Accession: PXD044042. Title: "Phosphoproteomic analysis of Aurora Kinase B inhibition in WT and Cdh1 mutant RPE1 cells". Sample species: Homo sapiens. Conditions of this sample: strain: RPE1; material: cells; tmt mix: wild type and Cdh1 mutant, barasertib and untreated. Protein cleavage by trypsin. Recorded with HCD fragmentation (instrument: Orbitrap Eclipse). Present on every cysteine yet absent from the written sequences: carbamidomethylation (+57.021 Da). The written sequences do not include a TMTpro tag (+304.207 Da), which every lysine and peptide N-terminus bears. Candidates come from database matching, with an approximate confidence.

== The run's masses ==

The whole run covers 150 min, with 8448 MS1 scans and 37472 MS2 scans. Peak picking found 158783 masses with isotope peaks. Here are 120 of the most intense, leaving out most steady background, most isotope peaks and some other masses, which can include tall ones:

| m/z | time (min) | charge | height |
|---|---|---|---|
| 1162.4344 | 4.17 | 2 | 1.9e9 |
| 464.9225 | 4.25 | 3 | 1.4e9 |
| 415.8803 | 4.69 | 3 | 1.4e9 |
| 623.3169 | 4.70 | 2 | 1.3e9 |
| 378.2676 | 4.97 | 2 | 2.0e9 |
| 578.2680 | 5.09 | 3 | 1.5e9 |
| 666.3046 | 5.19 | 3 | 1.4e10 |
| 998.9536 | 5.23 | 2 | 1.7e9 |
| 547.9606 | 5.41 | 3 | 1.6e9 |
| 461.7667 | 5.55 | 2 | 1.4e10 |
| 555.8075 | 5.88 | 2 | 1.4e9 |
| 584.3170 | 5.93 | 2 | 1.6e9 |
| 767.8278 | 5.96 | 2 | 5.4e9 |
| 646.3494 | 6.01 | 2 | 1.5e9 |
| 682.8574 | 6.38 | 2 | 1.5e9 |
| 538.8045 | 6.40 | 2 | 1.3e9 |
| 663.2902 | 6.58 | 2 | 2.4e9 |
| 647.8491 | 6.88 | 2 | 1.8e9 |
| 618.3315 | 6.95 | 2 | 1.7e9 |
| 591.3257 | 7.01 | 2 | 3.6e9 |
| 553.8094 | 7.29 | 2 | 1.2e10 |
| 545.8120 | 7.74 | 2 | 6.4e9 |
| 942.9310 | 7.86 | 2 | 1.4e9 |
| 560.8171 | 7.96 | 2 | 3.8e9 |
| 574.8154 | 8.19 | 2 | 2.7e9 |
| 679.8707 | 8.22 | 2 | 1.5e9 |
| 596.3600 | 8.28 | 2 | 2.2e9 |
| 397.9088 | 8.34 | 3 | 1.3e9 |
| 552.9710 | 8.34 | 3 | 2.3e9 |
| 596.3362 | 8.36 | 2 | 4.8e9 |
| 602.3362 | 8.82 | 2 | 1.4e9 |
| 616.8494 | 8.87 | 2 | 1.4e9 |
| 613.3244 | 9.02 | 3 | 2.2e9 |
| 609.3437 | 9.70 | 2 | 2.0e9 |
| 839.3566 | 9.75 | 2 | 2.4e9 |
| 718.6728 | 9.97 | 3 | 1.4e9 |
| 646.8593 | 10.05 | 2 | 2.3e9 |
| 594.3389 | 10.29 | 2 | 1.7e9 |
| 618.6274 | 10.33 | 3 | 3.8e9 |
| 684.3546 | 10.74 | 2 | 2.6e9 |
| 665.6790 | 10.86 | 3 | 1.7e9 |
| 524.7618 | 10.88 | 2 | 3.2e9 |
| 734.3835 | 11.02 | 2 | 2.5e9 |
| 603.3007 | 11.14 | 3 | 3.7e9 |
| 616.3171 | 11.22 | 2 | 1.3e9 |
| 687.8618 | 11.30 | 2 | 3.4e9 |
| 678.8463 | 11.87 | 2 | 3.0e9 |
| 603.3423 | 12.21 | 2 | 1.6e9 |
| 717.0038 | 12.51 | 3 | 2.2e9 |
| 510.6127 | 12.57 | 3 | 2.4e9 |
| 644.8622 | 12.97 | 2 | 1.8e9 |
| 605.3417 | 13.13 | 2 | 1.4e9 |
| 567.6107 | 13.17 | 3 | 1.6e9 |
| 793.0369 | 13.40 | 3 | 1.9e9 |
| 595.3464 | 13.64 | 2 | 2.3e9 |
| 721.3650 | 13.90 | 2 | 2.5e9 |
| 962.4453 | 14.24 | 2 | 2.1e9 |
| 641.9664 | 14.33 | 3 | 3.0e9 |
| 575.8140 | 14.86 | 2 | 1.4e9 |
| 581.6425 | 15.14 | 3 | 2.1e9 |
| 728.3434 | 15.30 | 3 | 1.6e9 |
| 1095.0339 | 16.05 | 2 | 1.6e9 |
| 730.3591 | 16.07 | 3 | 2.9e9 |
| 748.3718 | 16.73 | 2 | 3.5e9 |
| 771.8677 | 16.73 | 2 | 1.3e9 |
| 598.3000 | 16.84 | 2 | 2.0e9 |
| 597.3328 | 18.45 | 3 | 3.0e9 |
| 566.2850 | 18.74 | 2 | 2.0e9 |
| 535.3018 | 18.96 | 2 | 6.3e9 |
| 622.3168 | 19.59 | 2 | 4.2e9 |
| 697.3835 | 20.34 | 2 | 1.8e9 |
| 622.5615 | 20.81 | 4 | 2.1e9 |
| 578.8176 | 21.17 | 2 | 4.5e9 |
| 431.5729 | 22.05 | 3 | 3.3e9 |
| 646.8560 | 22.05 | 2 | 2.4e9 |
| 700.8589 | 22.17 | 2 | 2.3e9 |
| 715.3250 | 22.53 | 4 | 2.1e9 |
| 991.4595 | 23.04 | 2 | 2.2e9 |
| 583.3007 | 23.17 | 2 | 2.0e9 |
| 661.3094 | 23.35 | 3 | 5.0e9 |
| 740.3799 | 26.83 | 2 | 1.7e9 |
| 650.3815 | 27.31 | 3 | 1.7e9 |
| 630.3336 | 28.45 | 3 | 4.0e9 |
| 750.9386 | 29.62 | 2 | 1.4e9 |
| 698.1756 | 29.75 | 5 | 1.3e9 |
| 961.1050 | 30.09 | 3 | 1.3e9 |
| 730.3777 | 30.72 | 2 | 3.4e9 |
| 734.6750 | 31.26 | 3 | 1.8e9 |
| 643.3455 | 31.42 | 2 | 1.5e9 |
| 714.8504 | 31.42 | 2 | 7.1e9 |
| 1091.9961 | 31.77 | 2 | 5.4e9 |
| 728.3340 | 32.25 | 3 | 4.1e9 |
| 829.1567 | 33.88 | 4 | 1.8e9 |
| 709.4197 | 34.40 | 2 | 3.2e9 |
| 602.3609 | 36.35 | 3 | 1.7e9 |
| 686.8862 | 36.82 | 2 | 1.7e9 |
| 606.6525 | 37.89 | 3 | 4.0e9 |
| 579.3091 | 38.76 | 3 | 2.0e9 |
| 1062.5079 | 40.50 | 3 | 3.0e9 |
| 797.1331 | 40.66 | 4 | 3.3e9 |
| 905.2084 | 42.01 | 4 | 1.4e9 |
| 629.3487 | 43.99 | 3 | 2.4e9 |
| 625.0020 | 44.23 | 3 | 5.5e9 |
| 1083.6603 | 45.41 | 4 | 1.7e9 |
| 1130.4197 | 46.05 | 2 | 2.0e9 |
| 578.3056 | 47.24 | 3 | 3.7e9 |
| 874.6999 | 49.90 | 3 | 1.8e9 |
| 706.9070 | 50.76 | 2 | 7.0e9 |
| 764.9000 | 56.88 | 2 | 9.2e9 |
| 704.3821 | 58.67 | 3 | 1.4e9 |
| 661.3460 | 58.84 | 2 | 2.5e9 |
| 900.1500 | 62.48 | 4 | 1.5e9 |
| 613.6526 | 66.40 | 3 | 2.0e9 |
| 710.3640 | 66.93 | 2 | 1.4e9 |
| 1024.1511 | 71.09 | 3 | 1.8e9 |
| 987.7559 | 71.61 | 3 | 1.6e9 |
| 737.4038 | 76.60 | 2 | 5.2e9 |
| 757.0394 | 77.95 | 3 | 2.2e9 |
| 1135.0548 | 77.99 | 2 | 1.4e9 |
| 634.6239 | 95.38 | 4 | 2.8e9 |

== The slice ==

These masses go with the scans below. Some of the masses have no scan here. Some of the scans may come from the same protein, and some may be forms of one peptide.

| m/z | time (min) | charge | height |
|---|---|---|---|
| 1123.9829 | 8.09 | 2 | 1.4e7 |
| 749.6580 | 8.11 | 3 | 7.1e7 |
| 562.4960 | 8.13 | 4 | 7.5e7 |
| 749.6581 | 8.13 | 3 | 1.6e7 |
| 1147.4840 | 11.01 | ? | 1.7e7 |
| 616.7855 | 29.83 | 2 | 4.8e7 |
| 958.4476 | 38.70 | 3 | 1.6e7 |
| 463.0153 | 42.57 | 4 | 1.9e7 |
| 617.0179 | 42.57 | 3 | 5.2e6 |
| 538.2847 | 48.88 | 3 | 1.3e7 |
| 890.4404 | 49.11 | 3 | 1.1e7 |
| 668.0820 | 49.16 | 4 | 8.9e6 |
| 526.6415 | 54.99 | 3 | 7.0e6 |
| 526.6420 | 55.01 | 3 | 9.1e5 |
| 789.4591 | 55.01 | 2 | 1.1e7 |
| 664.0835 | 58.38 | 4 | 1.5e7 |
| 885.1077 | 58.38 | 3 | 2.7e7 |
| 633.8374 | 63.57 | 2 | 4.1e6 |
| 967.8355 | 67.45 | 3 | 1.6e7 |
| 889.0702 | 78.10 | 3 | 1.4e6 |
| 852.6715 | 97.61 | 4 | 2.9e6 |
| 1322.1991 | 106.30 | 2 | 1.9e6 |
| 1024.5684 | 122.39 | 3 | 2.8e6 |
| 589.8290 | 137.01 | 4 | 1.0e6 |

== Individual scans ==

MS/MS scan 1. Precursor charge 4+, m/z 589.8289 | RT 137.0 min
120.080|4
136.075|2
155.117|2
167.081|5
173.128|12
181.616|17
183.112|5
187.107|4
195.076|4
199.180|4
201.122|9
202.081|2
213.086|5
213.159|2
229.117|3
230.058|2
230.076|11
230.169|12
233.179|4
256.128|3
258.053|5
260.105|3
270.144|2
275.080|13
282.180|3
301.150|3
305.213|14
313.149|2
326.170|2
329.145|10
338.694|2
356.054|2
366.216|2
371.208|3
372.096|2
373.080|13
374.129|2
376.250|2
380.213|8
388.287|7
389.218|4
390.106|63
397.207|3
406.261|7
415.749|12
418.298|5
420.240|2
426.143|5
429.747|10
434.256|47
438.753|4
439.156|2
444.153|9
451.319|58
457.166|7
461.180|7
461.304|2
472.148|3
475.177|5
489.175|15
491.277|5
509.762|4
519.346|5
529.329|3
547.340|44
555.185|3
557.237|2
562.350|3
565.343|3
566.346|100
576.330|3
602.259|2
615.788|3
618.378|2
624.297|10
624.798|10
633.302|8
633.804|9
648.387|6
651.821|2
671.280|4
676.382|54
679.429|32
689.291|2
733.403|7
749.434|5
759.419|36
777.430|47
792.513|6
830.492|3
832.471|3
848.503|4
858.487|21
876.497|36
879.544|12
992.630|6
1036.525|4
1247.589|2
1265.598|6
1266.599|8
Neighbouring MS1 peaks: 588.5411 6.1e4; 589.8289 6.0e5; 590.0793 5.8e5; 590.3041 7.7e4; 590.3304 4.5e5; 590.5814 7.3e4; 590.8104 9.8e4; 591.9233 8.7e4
Possible sequences:
1. ELETVCNDVLSLLDK (99%)
Ions assigned:
451.319,y1
566.346,y2
679.429,y3
792.513,y4
879.544,y5
992.630,y6
434.256,b1
547.340,b2
676.382,b3
777.430,b4
876.497,b5
1036.525,b6
1265.598,b8
529.329,b2-H2O
759.419,b4-H2O
858.487,b5-H2O
1247.589,b8-H2O
406.261,a1
519.346,a2
648.387,a3
749.434,a4
848.503,a5
173.128,int TV-CO
183.112,int TV-H2O
201.122,int TV
202.081,int ND-CO
213.159,int VL
229.117,int LD
230.076,int ND
260.105,int VC
275.080,int CN
329.145,int NDV
390.106,int CND
489.175,int VCND
305.213,whole tag
1266.599,b8 isotope

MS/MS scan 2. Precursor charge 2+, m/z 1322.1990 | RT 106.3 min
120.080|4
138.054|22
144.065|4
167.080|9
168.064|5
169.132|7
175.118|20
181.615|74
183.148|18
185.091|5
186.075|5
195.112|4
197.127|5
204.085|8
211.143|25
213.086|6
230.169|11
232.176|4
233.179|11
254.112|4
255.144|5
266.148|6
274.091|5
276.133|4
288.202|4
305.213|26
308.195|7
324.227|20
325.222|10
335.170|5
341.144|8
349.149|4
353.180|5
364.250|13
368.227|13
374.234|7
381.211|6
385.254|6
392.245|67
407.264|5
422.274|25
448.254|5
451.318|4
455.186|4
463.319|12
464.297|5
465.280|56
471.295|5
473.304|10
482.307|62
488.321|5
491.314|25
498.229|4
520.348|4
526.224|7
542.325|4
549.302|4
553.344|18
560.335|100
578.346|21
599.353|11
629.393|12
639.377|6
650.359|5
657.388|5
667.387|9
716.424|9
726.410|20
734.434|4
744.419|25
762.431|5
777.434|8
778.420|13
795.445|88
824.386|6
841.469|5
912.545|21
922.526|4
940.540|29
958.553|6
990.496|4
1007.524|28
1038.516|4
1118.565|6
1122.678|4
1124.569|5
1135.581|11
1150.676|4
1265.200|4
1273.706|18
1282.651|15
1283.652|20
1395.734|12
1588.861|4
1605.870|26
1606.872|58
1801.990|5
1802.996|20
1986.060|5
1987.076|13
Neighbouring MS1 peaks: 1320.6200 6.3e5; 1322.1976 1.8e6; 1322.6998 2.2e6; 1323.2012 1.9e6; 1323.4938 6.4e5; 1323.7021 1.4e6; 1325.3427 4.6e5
Possible sequences:
1. SVSPS[Phospho]PVPLLFQPDQNAPPIR (55%)
2. SVS[Phospho]PSPVPLLFQPDQNAPPIR (45%)
Ions assigned (top candidate):
175.118,y1
288.202,y2
385.254,y3
482.307,y4
553.344,y5
667.387,y6
795.445,y7
1007.524,y9
1282.651,y11
1395.734,y12
1605.870,y14
1801.990,y16
392.245,b1
491.314,b2
578.346,b3
1038.516,b7
368.227,y3-NH3
464.297,y4-H2O
465.280,y4-NH3
650.359,y6-NH3
778.420,y7-NH3
990.496,y9-NH3
1118.565,y10-NH3
473.304,b2-H2O
560.335,b3-H2O
657.388,b4-H2O
744.419,b5-H3PO4
824.386,b5-H2O
841.469,b6-H3PO4
940.540,b7-H3PO4
1150.676,b9-H3PO4
364.250,a1
463.319,a2
167.080,int SP-H2O
169.132,int PV-CO
183.148,int PL-CO
185.091,int SP
195.112,int PP
197.127,int PV
211.143,int PL
213.086,int PD
266.148,int APP
276.133,int FQ
308.195,int PPI
324.227,int PLL
341.144,int QPD
407.264,int PVPL
455.186,int PDQN
471.295,int PLLF
520.348,int PVPLL
526.224,int PDQNA
599.353,int PLLFQ
120.080,imm(F)
305.213,whole tag
1283.652,y11 isotope

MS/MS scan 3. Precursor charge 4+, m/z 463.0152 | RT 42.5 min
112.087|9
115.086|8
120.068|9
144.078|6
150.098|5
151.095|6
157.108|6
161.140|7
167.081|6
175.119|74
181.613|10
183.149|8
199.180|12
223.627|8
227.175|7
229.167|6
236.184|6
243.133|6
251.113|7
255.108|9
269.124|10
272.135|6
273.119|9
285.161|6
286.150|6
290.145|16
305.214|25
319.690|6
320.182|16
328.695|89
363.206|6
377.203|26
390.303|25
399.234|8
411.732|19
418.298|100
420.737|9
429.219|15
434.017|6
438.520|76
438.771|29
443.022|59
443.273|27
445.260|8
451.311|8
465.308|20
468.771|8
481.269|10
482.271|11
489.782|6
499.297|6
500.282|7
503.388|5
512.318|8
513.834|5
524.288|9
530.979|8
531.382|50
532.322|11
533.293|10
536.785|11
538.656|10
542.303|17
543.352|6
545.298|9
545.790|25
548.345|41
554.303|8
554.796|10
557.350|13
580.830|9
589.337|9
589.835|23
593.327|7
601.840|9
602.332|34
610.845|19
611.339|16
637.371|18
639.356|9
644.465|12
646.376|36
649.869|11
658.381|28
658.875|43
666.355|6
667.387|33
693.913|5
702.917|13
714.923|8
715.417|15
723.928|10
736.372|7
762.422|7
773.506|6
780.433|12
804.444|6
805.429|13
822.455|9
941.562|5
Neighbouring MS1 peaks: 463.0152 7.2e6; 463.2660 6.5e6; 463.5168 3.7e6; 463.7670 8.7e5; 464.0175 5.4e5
Possible sequences:
1. LLLERPS[Phospho]PIRDR (99%)
Ions assigned:
175.119,y1
290.145,y2
223.627,y3++
328.695,y5++
418.298,b1
531.382,b2
644.465,b3
773.506,b4
465.308,b5++
513.834,b6++
157.108,y1-H2O
272.135,y2-H2O
273.119,y2-NH3
429.219,y3-NH3
542.303,y4-NH3
639.356,y5-NH3
319.690,y5-H2O++
320.182,y5-NH3++
363.206,y6-H3PO4++
822.455,y7-H3PO4
411.732,y7-H3PO4++
489.782,y8-H3PO4++
554.303,y9-H3PO4++
610.845,y10-H3PO4++
667.387,y11-H3PO4++
548.345,b7-H3PO4++
390.303,a1
503.388,a2
438.520,precursor-H3PO4++++
199.180,int LL-CO
227.175,int LL
243.133,int LE
286.150,int ER
399.234,int LER
482.271,int PIRD
512.318,int LLER
112.087,imm(R-NH3)
305.214,whole tag
438.771,precursor-H3PO4++++ isotope

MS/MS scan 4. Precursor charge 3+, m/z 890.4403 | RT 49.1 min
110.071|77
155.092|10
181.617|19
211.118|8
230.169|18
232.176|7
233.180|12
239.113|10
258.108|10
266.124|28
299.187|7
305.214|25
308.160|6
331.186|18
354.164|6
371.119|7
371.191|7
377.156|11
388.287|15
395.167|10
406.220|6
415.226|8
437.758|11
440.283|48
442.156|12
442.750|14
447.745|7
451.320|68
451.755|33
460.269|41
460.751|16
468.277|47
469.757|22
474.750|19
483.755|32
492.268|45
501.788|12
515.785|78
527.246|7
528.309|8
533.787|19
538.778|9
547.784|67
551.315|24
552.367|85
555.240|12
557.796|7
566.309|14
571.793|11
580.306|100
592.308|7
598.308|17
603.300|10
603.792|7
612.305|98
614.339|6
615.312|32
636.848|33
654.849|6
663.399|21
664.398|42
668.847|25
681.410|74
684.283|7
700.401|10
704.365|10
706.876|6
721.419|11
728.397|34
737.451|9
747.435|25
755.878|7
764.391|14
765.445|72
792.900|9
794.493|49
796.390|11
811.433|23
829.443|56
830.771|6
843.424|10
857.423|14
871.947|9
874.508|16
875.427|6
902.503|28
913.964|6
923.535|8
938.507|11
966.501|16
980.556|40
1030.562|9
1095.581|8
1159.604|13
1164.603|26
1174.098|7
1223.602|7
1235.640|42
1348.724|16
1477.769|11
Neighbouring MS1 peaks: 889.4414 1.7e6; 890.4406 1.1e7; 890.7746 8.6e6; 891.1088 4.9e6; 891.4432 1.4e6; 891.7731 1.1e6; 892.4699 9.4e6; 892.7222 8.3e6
Possible sequences:
1. YM[Oxidation]LTHQELAS[Phospho]DGEIETK (99%)
Ions assigned:
451.320,y1
552.367,y2
681.410,y3
794.493,y4
923.535,y5
980.556,y6
1095.581,y7
468.277,b1
615.312,b2
728.397,b3
829.443,b4
966.501,b5
483.755,b5++
547.784,b6++
1223.602,b7
612.305,b7++
668.847,b8++
704.365,b9++
663.399,y3-H2O
1164.603,y8-H3PO4
1235.640,y9-H3PO4
1348.724,y10-H3PO4
1477.769,y11-H3PO4
871.947,y13-H3PO4++
551.315,b2-CH4SO
664.398,b3-CH4SO
765.445,b4-CH4SO
811.433,b4-H2O
902.503,b5-CH4SO
474.750,b5-H2O++
1030.562,b6-CH4SO
538.778,b6-H2O++
1159.604,b7-CH4SO
603.300,b7-H2O++
603.792,b7-NH3++
796.390,b11-H3PO4++
440.283,a1
700.401,a3
938.507,a5
211.118,int TH-CO
239.113,int TH
258.108,int QE
266.124,int HQ
371.191,int QEL
377.156,int HQE-H2O
395.167,int HQE
110.071,imm(H)
305.214,whole tag

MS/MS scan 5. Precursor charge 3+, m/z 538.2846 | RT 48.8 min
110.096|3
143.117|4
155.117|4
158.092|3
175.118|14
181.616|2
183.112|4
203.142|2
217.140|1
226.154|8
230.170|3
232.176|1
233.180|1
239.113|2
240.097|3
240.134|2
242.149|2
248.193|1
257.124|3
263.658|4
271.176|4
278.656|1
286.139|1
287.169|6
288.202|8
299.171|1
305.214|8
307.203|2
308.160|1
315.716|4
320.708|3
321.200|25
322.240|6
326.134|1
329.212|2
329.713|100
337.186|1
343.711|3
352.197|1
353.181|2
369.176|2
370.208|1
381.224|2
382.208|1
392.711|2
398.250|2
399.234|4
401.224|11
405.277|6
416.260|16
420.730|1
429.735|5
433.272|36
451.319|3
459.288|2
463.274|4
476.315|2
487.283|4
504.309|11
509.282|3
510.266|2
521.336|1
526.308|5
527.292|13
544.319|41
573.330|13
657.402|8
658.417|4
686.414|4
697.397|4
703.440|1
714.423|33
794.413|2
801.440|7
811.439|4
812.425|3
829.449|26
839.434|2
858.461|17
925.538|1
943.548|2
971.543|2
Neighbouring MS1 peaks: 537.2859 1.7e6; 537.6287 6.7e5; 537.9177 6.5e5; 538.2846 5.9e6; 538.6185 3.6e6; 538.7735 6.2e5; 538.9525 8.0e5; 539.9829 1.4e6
Possible sequences:
1. QAS[Phospho]LDGLQQLR (99%)
Ions assigned:
175.118,y1
288.202,y2
416.260,y3
544.319,y4
657.402,y5
714.423,y6
829.449,y7
433.272,b1
504.309,b2
158.092,y1-NH3
271.176,y2-NH3
398.250,y3-H2O
399.234,y3-NH3
526.308,y4-H2O
527.292,y4-NH3
697.397,y6-NH3
811.439,y7-H2O
812.425,y7-NH3
487.283,b2-NH3
573.330,b3-H3PO4
686.414,b4-H3PO4
801.440,b5-H3PO4
858.461,b6-H3PO4
971.543,b7-H3PO4
405.277,a1
476.315,a2
242.149,int LQ
257.124,int QQ
286.139,int LDG
299.171,int GLQ
370.208,int LQQ
305.214,whole tag

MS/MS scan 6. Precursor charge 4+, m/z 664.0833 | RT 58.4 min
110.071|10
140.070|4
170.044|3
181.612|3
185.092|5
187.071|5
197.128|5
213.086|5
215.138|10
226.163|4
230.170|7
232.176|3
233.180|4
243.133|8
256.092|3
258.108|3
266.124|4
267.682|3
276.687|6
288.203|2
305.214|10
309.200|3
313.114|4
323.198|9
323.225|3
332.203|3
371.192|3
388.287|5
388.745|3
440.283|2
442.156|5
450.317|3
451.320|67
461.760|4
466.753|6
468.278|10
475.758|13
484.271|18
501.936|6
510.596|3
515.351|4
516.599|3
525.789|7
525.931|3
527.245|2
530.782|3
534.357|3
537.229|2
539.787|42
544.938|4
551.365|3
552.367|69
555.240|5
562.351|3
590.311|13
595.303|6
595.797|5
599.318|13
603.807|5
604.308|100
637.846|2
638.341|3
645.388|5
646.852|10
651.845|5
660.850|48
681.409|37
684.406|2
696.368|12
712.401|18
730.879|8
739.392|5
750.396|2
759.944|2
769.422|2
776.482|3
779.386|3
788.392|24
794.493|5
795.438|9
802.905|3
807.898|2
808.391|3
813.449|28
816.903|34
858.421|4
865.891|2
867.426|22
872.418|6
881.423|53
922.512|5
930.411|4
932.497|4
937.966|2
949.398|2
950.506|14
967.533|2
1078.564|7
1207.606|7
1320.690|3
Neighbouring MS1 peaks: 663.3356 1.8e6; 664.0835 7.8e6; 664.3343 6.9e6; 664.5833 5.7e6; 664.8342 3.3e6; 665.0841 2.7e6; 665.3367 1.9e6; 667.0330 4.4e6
Against scan 4, this peptide measures about 15.99 Da lighter. Recurring here: scan 4's b1, y1, y2, y3 and y4. Moved by the same mass, divided by the ion's charge: that scan's b2 to 599.318, b3 to 712.401, b4 to 813.449, b5 to 950.506, b5++ to 475.758.
Possible sequences:
1. YMLTHQELAS[Phospho]DGEIETK (99%)
Ions assigned:
451.320,y1
226.163,y1++
552.367,y2
276.687,y2++
681.409,y3
794.493,y4
468.278,b1
599.318,b2
712.401,b3
813.449,b4
950.506,b5
475.758,b5++
1078.564,b6
539.787,b6++
1207.606,b7
604.308,b7++
1320.690,b8
660.850,b8++
696.368,b9++
865.891,b12++
930.411,b13++
534.357,y2-H2O
267.682,y2-H2O++
332.203,y3-H2O++
776.482,y4-H2O
388.745,y4-H2O++
739.392,y11-H3PO4++
795.438,b4-H2O
932.497,b5-H2O
466.753,b5-H2O++
530.782,b6-H2O++
595.303,b7-H2O++
595.797,b7-NH3++
651.845,b8-H2O++
730.879,b10-H3PO4++
816.903,b12-H3PO4++
881.423,b13-H3PO4++
937.966,b14-H3PO4++
440.283,a1
684.406,a3
922.512,a5
187.071,int GE
197.128,int LT-H2O
215.138,int LT
243.133,int EL
258.108,int QE
266.124,int HQ
371.192,int QEL
110.071,imm(H)
305.214,whole tag

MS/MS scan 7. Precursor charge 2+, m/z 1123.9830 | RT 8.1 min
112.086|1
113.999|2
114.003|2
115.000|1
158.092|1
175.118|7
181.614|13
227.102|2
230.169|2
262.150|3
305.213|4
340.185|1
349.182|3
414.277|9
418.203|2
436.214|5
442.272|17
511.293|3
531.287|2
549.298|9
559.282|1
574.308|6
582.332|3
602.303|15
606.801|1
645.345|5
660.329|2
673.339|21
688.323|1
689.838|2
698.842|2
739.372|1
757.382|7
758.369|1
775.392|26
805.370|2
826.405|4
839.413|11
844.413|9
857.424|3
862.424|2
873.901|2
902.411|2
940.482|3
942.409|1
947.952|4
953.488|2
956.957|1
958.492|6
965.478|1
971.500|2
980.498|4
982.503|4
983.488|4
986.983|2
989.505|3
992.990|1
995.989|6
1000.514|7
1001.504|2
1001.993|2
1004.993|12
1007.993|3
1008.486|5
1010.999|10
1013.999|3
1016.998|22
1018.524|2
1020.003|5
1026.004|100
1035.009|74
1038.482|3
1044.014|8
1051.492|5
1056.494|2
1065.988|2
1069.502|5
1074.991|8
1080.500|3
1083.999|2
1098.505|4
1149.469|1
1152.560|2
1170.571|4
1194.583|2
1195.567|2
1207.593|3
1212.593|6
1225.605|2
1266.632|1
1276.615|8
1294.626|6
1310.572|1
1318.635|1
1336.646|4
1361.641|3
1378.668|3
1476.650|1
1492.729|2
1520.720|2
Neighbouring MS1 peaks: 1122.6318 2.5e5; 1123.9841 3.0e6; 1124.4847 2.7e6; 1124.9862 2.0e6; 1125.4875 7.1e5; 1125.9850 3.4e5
Possible sequences:
1. HCAPS[Phospho]PDRS[Phospho]PELSSSR (95%)
Ions assigned:
175.118,y1
262.150,y2
349.182,y3
436.214,y4
549.298,y5
775.392,y7
1310.572,y11
442.272,b1
602.303,b2
673.339,b3
1149.469,b7
158.092,y1-NH3
418.203,y4-H2O
531.287,y5-H2O
660.329,y6-H2O
757.382,y7-H2O
758.369,y7-NH3
844.413,y8-H3PO4
1000.514,y9-H3PO4
1212.593,y11-H3PO4
606.801,y11-H3PO4++
1476.650,y13-H3PO4
839.413,b5-H3PO4
1051.492,b7-H3PO4
1207.593,b8-H3PO4
414.277,a1
574.308,a2
645.345,a3
1074.991,precursor-H3PO4++
340.185,int PEL
112.086,imm(R-NH3)
305.213,whole tag

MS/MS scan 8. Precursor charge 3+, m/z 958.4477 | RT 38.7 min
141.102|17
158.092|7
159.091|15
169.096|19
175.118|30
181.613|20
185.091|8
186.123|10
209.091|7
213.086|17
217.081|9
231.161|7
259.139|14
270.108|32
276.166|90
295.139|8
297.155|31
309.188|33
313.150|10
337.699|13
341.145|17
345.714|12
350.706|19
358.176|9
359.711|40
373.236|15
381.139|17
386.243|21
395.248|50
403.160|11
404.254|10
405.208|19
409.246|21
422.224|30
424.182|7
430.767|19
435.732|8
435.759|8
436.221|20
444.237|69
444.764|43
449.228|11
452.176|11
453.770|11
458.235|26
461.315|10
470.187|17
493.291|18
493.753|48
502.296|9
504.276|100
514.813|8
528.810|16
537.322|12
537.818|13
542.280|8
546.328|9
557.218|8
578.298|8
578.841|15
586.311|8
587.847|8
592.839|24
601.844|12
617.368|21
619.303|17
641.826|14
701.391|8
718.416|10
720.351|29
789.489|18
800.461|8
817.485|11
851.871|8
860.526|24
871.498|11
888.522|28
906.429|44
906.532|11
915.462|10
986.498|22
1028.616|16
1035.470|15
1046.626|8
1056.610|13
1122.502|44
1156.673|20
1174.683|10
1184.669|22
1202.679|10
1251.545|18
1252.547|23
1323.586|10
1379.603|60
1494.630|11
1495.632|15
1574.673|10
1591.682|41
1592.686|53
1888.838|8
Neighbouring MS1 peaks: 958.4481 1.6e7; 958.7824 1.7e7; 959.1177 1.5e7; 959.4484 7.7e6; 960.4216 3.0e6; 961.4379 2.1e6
Possible sequences:
1. RSS[Phospho]TVAPAQPDGAESEWTDVETR (75%)
2. RS[Phospho]STVAPAQPDGAESEWTDVETR (25%)
Ions assigned (top candidate):
175.118,y1
276.166,y2
405.208,y3
504.276,y4
619.303,y5
720.351,y6
906.429,y7
1035.470,y8
1122.502,y9
1251.545,y10
1379.603,y12
1494.630,y13
1591.682,y14
461.315,b1
231.161,b1++
358.176,b3++
915.462,b5
458.235,b5++
986.498,b6
493.753,b6++
542.280,b7++
641.826,b9++
158.092,y1-NH3
259.139,y2-NH3
617.368,b3-H3PO4
309.188,b3-H3PO4++
718.416,b4-H3PO4
359.711,b4-H3PO4++
817.485,b5-H3PO4
409.246,b5-H3PO4++
449.228,b5-H2O++
888.522,b6-H3PO4
444.764,b6-H3PO4++
493.291,b7-H3PO4++
1056.610,b8-H3PO4
528.810,b8-H3PO4++
1184.669,b9-H3PO4
592.839,b9-H3PO4++
141.102,int AP-CO
169.096,int AP
185.091,int PD-CO
213.086,int PD
217.081,int ES
270.108,int PDG
297.155,int PAQ
341.145,int QPD
403.160,int SEW
470.187,int PDGAE
557.218,int PDGAES
159.091,imm(W)
1252.547,y10 isotope
1495.632,y13 isotope
1592.686,y14 isotope

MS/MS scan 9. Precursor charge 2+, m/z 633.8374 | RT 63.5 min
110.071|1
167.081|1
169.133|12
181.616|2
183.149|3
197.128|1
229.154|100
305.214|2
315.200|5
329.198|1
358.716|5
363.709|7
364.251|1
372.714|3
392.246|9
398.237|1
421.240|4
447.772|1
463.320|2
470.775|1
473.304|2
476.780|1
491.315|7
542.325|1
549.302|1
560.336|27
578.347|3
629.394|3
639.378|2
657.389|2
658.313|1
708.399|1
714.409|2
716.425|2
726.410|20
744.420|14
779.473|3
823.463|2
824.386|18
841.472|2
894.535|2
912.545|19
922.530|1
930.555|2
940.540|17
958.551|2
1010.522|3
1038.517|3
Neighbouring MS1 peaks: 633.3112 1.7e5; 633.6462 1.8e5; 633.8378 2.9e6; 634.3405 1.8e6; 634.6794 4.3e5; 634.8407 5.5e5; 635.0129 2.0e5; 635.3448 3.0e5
Possible sequences:
1. SVS[Phospho]PSPVPL (98%)
Ions assigned:
229.154,y2
392.246,b1
491.315,b2
658.313,b3
1038.517,b7
473.304,b2-H2O
560.336,b3-H3PO4
657.389,b4-H3PO4
744.420,b5-H3PO4
824.386,b5-H2O
841.472,b6-H3PO4
940.540,b7-H3PO4
364.251,a1
463.320,a2
1010.522,a7
169.133,int PV-CO
197.128,int PV
305.214,whole tag

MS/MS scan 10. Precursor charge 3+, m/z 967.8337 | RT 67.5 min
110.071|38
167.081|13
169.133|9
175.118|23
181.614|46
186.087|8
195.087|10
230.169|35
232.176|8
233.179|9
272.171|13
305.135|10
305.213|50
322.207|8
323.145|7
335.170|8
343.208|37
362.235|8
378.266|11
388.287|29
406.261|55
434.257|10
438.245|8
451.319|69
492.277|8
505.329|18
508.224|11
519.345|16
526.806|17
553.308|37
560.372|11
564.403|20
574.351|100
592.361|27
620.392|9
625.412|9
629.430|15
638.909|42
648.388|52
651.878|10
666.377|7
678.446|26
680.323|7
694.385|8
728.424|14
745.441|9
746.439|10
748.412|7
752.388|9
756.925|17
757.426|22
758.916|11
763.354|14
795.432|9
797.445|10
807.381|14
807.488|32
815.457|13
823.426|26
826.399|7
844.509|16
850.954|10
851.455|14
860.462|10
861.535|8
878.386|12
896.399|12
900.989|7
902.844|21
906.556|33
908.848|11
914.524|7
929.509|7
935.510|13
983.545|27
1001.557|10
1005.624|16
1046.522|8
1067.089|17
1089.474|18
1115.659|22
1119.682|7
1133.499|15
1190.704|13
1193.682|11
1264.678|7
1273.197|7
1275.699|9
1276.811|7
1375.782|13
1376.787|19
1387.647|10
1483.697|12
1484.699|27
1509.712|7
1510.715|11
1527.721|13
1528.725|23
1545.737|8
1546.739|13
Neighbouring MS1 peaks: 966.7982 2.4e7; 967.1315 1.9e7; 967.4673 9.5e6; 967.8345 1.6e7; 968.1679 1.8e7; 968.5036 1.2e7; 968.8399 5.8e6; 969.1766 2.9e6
Possible sequences:
1. TVSPGS[Phospho]VS[Phospho]PIHGQGQVVENLK (65%)
2. TVS[Phospho]PGSVS[Phospho]PIHGQGQVVENLK (30%)
Ions assigned (top candidate):
451.319,y1
564.403,y2
678.446,y3
807.488,y4
906.556,y5
1005.624,y6
1190.704,y8
1375.782,y10
756.925,y11++
406.261,b1
505.329,b2
592.361,b3
746.439,b5
748.412,y11-NH3++
574.351,b3-H2O
728.424,b5-H2O
815.457,b6-H3PO4
914.524,b7-H3PO4
378.266,a1
323.145,int HGQ
110.071,imm(H)
305.213,whole tag
757.426,y11++ isotope
1376.787,y10 isotope

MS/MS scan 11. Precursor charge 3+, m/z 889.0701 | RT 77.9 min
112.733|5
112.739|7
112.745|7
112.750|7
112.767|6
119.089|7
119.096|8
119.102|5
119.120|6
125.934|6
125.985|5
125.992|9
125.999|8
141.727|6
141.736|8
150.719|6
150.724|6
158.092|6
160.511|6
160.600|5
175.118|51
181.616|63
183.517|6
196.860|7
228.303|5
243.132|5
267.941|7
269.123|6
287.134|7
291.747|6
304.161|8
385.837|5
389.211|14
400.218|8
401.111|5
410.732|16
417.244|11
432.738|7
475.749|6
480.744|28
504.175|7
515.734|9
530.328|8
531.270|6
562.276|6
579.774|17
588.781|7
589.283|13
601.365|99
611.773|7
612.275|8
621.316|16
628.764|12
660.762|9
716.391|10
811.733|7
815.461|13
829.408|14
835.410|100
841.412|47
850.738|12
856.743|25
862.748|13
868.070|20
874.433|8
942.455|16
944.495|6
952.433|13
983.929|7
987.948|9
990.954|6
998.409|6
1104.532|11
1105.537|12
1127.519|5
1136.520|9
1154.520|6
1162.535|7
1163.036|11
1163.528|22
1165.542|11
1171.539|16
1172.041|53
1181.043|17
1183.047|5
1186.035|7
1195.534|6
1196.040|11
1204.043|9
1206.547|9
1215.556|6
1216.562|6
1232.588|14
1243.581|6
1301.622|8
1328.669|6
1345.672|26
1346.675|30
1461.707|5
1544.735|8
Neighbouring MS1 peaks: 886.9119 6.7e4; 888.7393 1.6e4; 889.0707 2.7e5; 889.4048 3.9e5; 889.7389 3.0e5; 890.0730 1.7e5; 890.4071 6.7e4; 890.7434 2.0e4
Possible sequences:
1. SNDRNS[Phospho]M[Oxidation]DIQCEVDALLER (99%)
Ions assigned:
175.118,y1
304.161,y2
417.244,y3
530.328,y4
601.365,y5
716.391,y6
815.461,y7
944.495,y8
1104.532,y9
1232.588,y10
1345.672,y11
621.316,b3
389.211,b4++
660.762,b8++
158.092,y1-NH3
287.134,y2-NH3
400.218,y3-NH3
1215.556,y10-NH3
874.433,b5-NH3
480.744,b6-H3PO4++
611.773,b8-H3PO4++
983.929,b14-H3PO4++
504.175,int CEVD
612.275,b8-H3PO4++ isotope
1105.537,y9 isotope
1216.562,y10-NH3 isotope
1346.675,y11 isotope

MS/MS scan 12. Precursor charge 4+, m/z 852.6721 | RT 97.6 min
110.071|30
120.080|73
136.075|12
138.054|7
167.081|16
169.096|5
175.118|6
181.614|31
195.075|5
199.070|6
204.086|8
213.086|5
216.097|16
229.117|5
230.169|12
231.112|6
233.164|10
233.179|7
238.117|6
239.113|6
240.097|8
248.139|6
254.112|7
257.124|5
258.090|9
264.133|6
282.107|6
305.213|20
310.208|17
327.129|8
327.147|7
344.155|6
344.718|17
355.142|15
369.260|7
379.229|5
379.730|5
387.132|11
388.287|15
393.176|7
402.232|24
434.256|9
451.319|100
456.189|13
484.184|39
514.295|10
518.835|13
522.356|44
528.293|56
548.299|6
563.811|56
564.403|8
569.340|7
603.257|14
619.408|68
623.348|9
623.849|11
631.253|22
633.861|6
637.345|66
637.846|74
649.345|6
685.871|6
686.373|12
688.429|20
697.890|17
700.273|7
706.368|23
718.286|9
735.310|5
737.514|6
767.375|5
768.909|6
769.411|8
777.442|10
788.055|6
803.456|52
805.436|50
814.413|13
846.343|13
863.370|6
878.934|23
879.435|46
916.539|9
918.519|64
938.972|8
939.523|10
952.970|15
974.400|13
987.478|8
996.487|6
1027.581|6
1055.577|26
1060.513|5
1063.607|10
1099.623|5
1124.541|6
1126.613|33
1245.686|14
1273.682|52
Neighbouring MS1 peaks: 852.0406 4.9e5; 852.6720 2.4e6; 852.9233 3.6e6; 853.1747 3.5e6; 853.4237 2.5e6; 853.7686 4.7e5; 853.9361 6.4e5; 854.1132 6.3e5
Possible sequences:
1. ENTGVLHAFPPCEFSQQFLDS[Phospho]PAK (99%)
Ions assigned:
451.319,y1
522.356,y2
619.408,y3
310.208,y3++
434.256,b1
548.299,b2
649.345,b3
706.368,b4
805.436,b5
918.519,b6
1055.577,b7
528.293,b7++
1126.613,b8
563.811,b8++
1273.682,b9
637.345,b9++
685.871,b10++
814.413,b12++
878.934,b13++
688.429,y4-H3PO4
344.718,y4-H3PO4++
803.456,y5-H3PO4
402.232,y5-H3PO4++
916.539,y6-H3PO4
1063.607,y7-H3PO4
987.478,b15-NH3++
777.442,a5
1027.581,a7
1245.686,a9
169.096,int PA
216.097,int NT
229.117,int LD
257.124,int QQ
258.090,int PC
344.155,int SQQ
355.142,int PPC
387.132,int PCE
484.184,int PPCE
631.253,int PPCEF
718.286,int PPCEFS
110.071,imm(H)
120.080,imm(F)
305.213,whole tag
637.846,b9++ isotope
879.435,b13++ isotope

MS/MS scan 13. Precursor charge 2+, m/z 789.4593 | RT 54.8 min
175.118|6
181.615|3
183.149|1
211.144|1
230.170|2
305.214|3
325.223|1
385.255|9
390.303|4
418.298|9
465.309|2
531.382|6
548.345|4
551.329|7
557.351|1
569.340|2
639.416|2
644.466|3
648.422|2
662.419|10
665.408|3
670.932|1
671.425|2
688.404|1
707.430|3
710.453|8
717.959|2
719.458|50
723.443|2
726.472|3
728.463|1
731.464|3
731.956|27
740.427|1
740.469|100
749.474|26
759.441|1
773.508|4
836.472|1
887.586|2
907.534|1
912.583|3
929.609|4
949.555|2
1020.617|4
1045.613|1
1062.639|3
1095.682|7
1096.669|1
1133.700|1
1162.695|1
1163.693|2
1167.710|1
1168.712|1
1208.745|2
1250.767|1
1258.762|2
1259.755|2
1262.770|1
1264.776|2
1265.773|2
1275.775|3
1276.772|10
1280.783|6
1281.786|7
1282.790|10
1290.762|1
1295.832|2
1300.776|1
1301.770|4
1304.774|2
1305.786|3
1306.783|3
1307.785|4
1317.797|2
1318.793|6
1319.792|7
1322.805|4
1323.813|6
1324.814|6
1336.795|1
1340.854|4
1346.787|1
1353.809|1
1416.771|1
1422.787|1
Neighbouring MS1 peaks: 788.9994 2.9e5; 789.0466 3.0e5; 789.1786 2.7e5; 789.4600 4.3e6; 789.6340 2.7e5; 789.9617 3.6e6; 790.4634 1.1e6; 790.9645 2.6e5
Compared with scan 3, this peptide measures about 271.13 Da lighter. The peaks in common include scan 3's b1, b2, b3, b4, b5++ and y1.
Possible sequences:
1. LLLERPS[Phospho]PIR (99%)
Ions assigned:
175.118,y1
385.255,y3
418.298,b1
531.382,b2
644.466,b3
773.508,b4
929.609,b5
465.309,b5++
551.329,y5-H3PO4
707.430,y6-H3PO4
836.472,y7-H3PO4
949.555,y8-H3PO4
1062.639,y9-H3PO4
912.583,b5-NH3
1095.682,b7-H3PO4
548.345,b7-H3PO4++
390.303,a1
740.469,precursor-H3PO4++
305.214,whole tag

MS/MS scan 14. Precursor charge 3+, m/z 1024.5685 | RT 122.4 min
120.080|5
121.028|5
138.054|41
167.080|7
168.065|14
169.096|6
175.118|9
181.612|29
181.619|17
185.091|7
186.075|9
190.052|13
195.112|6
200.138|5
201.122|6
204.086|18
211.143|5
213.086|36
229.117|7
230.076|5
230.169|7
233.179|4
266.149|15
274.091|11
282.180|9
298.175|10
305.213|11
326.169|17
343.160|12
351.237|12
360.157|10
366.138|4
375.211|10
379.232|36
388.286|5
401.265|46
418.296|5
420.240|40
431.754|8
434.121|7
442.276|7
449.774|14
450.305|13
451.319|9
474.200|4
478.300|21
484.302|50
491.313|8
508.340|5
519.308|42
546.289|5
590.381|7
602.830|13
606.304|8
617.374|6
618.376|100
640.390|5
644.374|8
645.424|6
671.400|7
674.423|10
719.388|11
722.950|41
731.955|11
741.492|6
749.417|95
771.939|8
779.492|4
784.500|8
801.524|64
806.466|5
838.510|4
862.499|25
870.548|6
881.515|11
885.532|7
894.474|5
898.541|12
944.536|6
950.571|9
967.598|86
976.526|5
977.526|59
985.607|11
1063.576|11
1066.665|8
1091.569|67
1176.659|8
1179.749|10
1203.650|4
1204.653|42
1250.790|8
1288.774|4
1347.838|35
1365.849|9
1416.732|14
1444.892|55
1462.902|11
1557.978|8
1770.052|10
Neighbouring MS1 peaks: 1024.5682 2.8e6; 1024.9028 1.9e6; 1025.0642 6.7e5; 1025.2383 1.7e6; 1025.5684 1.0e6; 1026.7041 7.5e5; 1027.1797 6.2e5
Possible sequences:
1. DVVMLDNLPDLPPALVPS[Phospho]PPKR (99%)
Ions assigned:
175.118,y1
801.524,y4
401.265,y4++
771.939,y11++
420.240,b1
519.308,b2
618.376,b3
749.417,b4
862.499,b5
977.526,b6
1091.569,b7
1204.653,b8
1416.732,b10
784.500,y4-NH3
870.548,y5-H3PO4
967.598,y6-H3PO4
484.302,y6-H3PO4++
1066.665,y7-H3PO4
1179.749,y8-H3PO4
1250.790,y9-H3PO4
1347.838,y10-H3PO4
674.423,y10-H3PO4++
1444.892,y11-H3PO4
722.950,y11-H3PO4++
1557.978,y12-H3PO4
779.492,y12-H3PO4++
1770.052,y14-H3PO4
885.532,y14-H3PO4++
491.313,a2
590.381,a3
1063.576,a7
1176.659,a8
169.096,int PA
185.091,int PD-CO
195.112,int PP
201.122,int LD-CO
211.143,int LP
213.086,int PD
229.117,int LD
230.076,int DN
266.149,int PPA
282.180,int PAL
326.169,int LPD
343.160,int LDN
360.157,int MLD
379.232,int LPPA
474.200,int MLDN
478.300,int PPALV
305.213,whole tag

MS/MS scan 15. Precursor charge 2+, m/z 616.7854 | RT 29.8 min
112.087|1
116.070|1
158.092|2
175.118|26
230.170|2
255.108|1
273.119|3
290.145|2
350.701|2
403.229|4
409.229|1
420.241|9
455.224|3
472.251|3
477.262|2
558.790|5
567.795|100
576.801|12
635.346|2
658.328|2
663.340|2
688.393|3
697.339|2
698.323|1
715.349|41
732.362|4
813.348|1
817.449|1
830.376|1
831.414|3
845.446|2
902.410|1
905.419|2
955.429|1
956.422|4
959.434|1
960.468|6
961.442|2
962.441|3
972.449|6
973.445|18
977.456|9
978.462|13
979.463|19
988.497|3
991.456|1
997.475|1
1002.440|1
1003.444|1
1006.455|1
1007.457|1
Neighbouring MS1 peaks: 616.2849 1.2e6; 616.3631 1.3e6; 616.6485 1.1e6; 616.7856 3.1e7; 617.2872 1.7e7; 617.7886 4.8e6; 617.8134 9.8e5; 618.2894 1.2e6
Possible sequences:
1. DGWS[Phospho]LDR (99%)
Ions assigned:
175.118,y1
290.145,y2
403.229,y3
420.241,b1
477.262,b2
663.340,b3
158.092,y1-NH3
273.119,y2-NH3
472.251,y4-H3PO4
658.328,y5-H3PO4
715.349,y6-H3PO4
732.362,b4-H3PO4
845.446,b5-H3PO4
960.468,b6-H3PO4
635.346,a3
567.795,precursor-H3PO4++
112.087,imm(R-NH3)

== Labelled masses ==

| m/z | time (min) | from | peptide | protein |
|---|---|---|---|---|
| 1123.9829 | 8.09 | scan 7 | HCAPS[Phospho]PDRS[Phospho]PELSSSR | RBM15 |
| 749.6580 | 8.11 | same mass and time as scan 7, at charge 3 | HCAPS[Phospho]PDRS[Phospho]PELSSSR | RBM15 |
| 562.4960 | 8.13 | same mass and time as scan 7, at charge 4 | HCAPS[Phospho]PDRS[Phospho]PELSSSR | RBM15 |
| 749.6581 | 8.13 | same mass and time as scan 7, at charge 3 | HCAPS[Phospho]PDRS[Phospho]PELSSSR | RBM15 |
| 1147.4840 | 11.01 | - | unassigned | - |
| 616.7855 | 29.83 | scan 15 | DGWS[Phospho]LDR | RBM15 |
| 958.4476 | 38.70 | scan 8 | RSS[Phospho]TVAPAQPDGAESEWTDVETR (site uncertain) | KIF23 |
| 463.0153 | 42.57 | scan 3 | LLLERPS[Phospho]PIRDR | RBM15 |
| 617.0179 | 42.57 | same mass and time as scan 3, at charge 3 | LLLERPS[Phospho]PIRDR | RBM15 |
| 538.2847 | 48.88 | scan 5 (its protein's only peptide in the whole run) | QAS[Phospho]LDGLQQLR | TBC1D25 (rests on one peptide) |
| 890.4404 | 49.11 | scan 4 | YM[Oxidation]LTHQELAS[Phospho]DGEIETK | KIF23 |
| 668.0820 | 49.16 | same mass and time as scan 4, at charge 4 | YM[Oxidation]LTHQELAS[Phospho]DGEIETK | KIF23 |
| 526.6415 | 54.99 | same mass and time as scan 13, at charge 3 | LLLERPS[Phospho]PIR | RBM15 |
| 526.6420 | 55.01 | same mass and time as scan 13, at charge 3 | LLLERPS[Phospho]PIR | RBM15 |
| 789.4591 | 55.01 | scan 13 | LLLERPS[Phospho]PIR | RBM15 |
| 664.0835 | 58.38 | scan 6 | YMLTHQELAS[Phospho]DGEIETK | KIF23 |
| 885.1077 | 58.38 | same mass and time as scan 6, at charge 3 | YMLTHQELAS[Phospho]DGEIETK | KIF23 |
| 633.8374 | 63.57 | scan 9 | SVS[Phospho]PSPVPL | KIF23 |
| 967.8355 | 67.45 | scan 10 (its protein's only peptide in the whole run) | TVSPGS[Phospho]VS[Phospho]PIHGQGQVVENLK (site uncertain) | ITSN2 (rests on one peptide) |
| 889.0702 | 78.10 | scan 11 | SNDRNS[Phospho]M[Oxidation]DIQCEVDALLER | KIF23 |
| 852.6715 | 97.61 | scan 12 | ENTGVLHAFPPCEFSQQFLDS[Phospho]PAK | RBM15 |
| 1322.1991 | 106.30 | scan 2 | SVSPS[Phospho]PVPLLFQPDQNAPPIR (site uncertain) | a variant or close relative of KIF23 |
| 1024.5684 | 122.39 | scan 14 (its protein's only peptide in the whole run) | DVVMLDNLPDLPPALVPS[Phospho]PPKR | RPAP1 (rests on one peptide) |
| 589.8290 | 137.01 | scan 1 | ELETVCNDVLSLLDK | YWHAH |

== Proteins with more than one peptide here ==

- Scans 2, 4, 6, 8, 9 and 11: 5 peptides of Kinesin-like protein KIF23 (KIF23, Q02241) or of its close relatives.
- Scans 3, 7, 12, 13 and 15: 5 peptides of RNA-binding protein 15 (RBM15, Q96T37). These scans cover residues 619-625, 666-681, 694-705 and 915-938 of its 977 residues.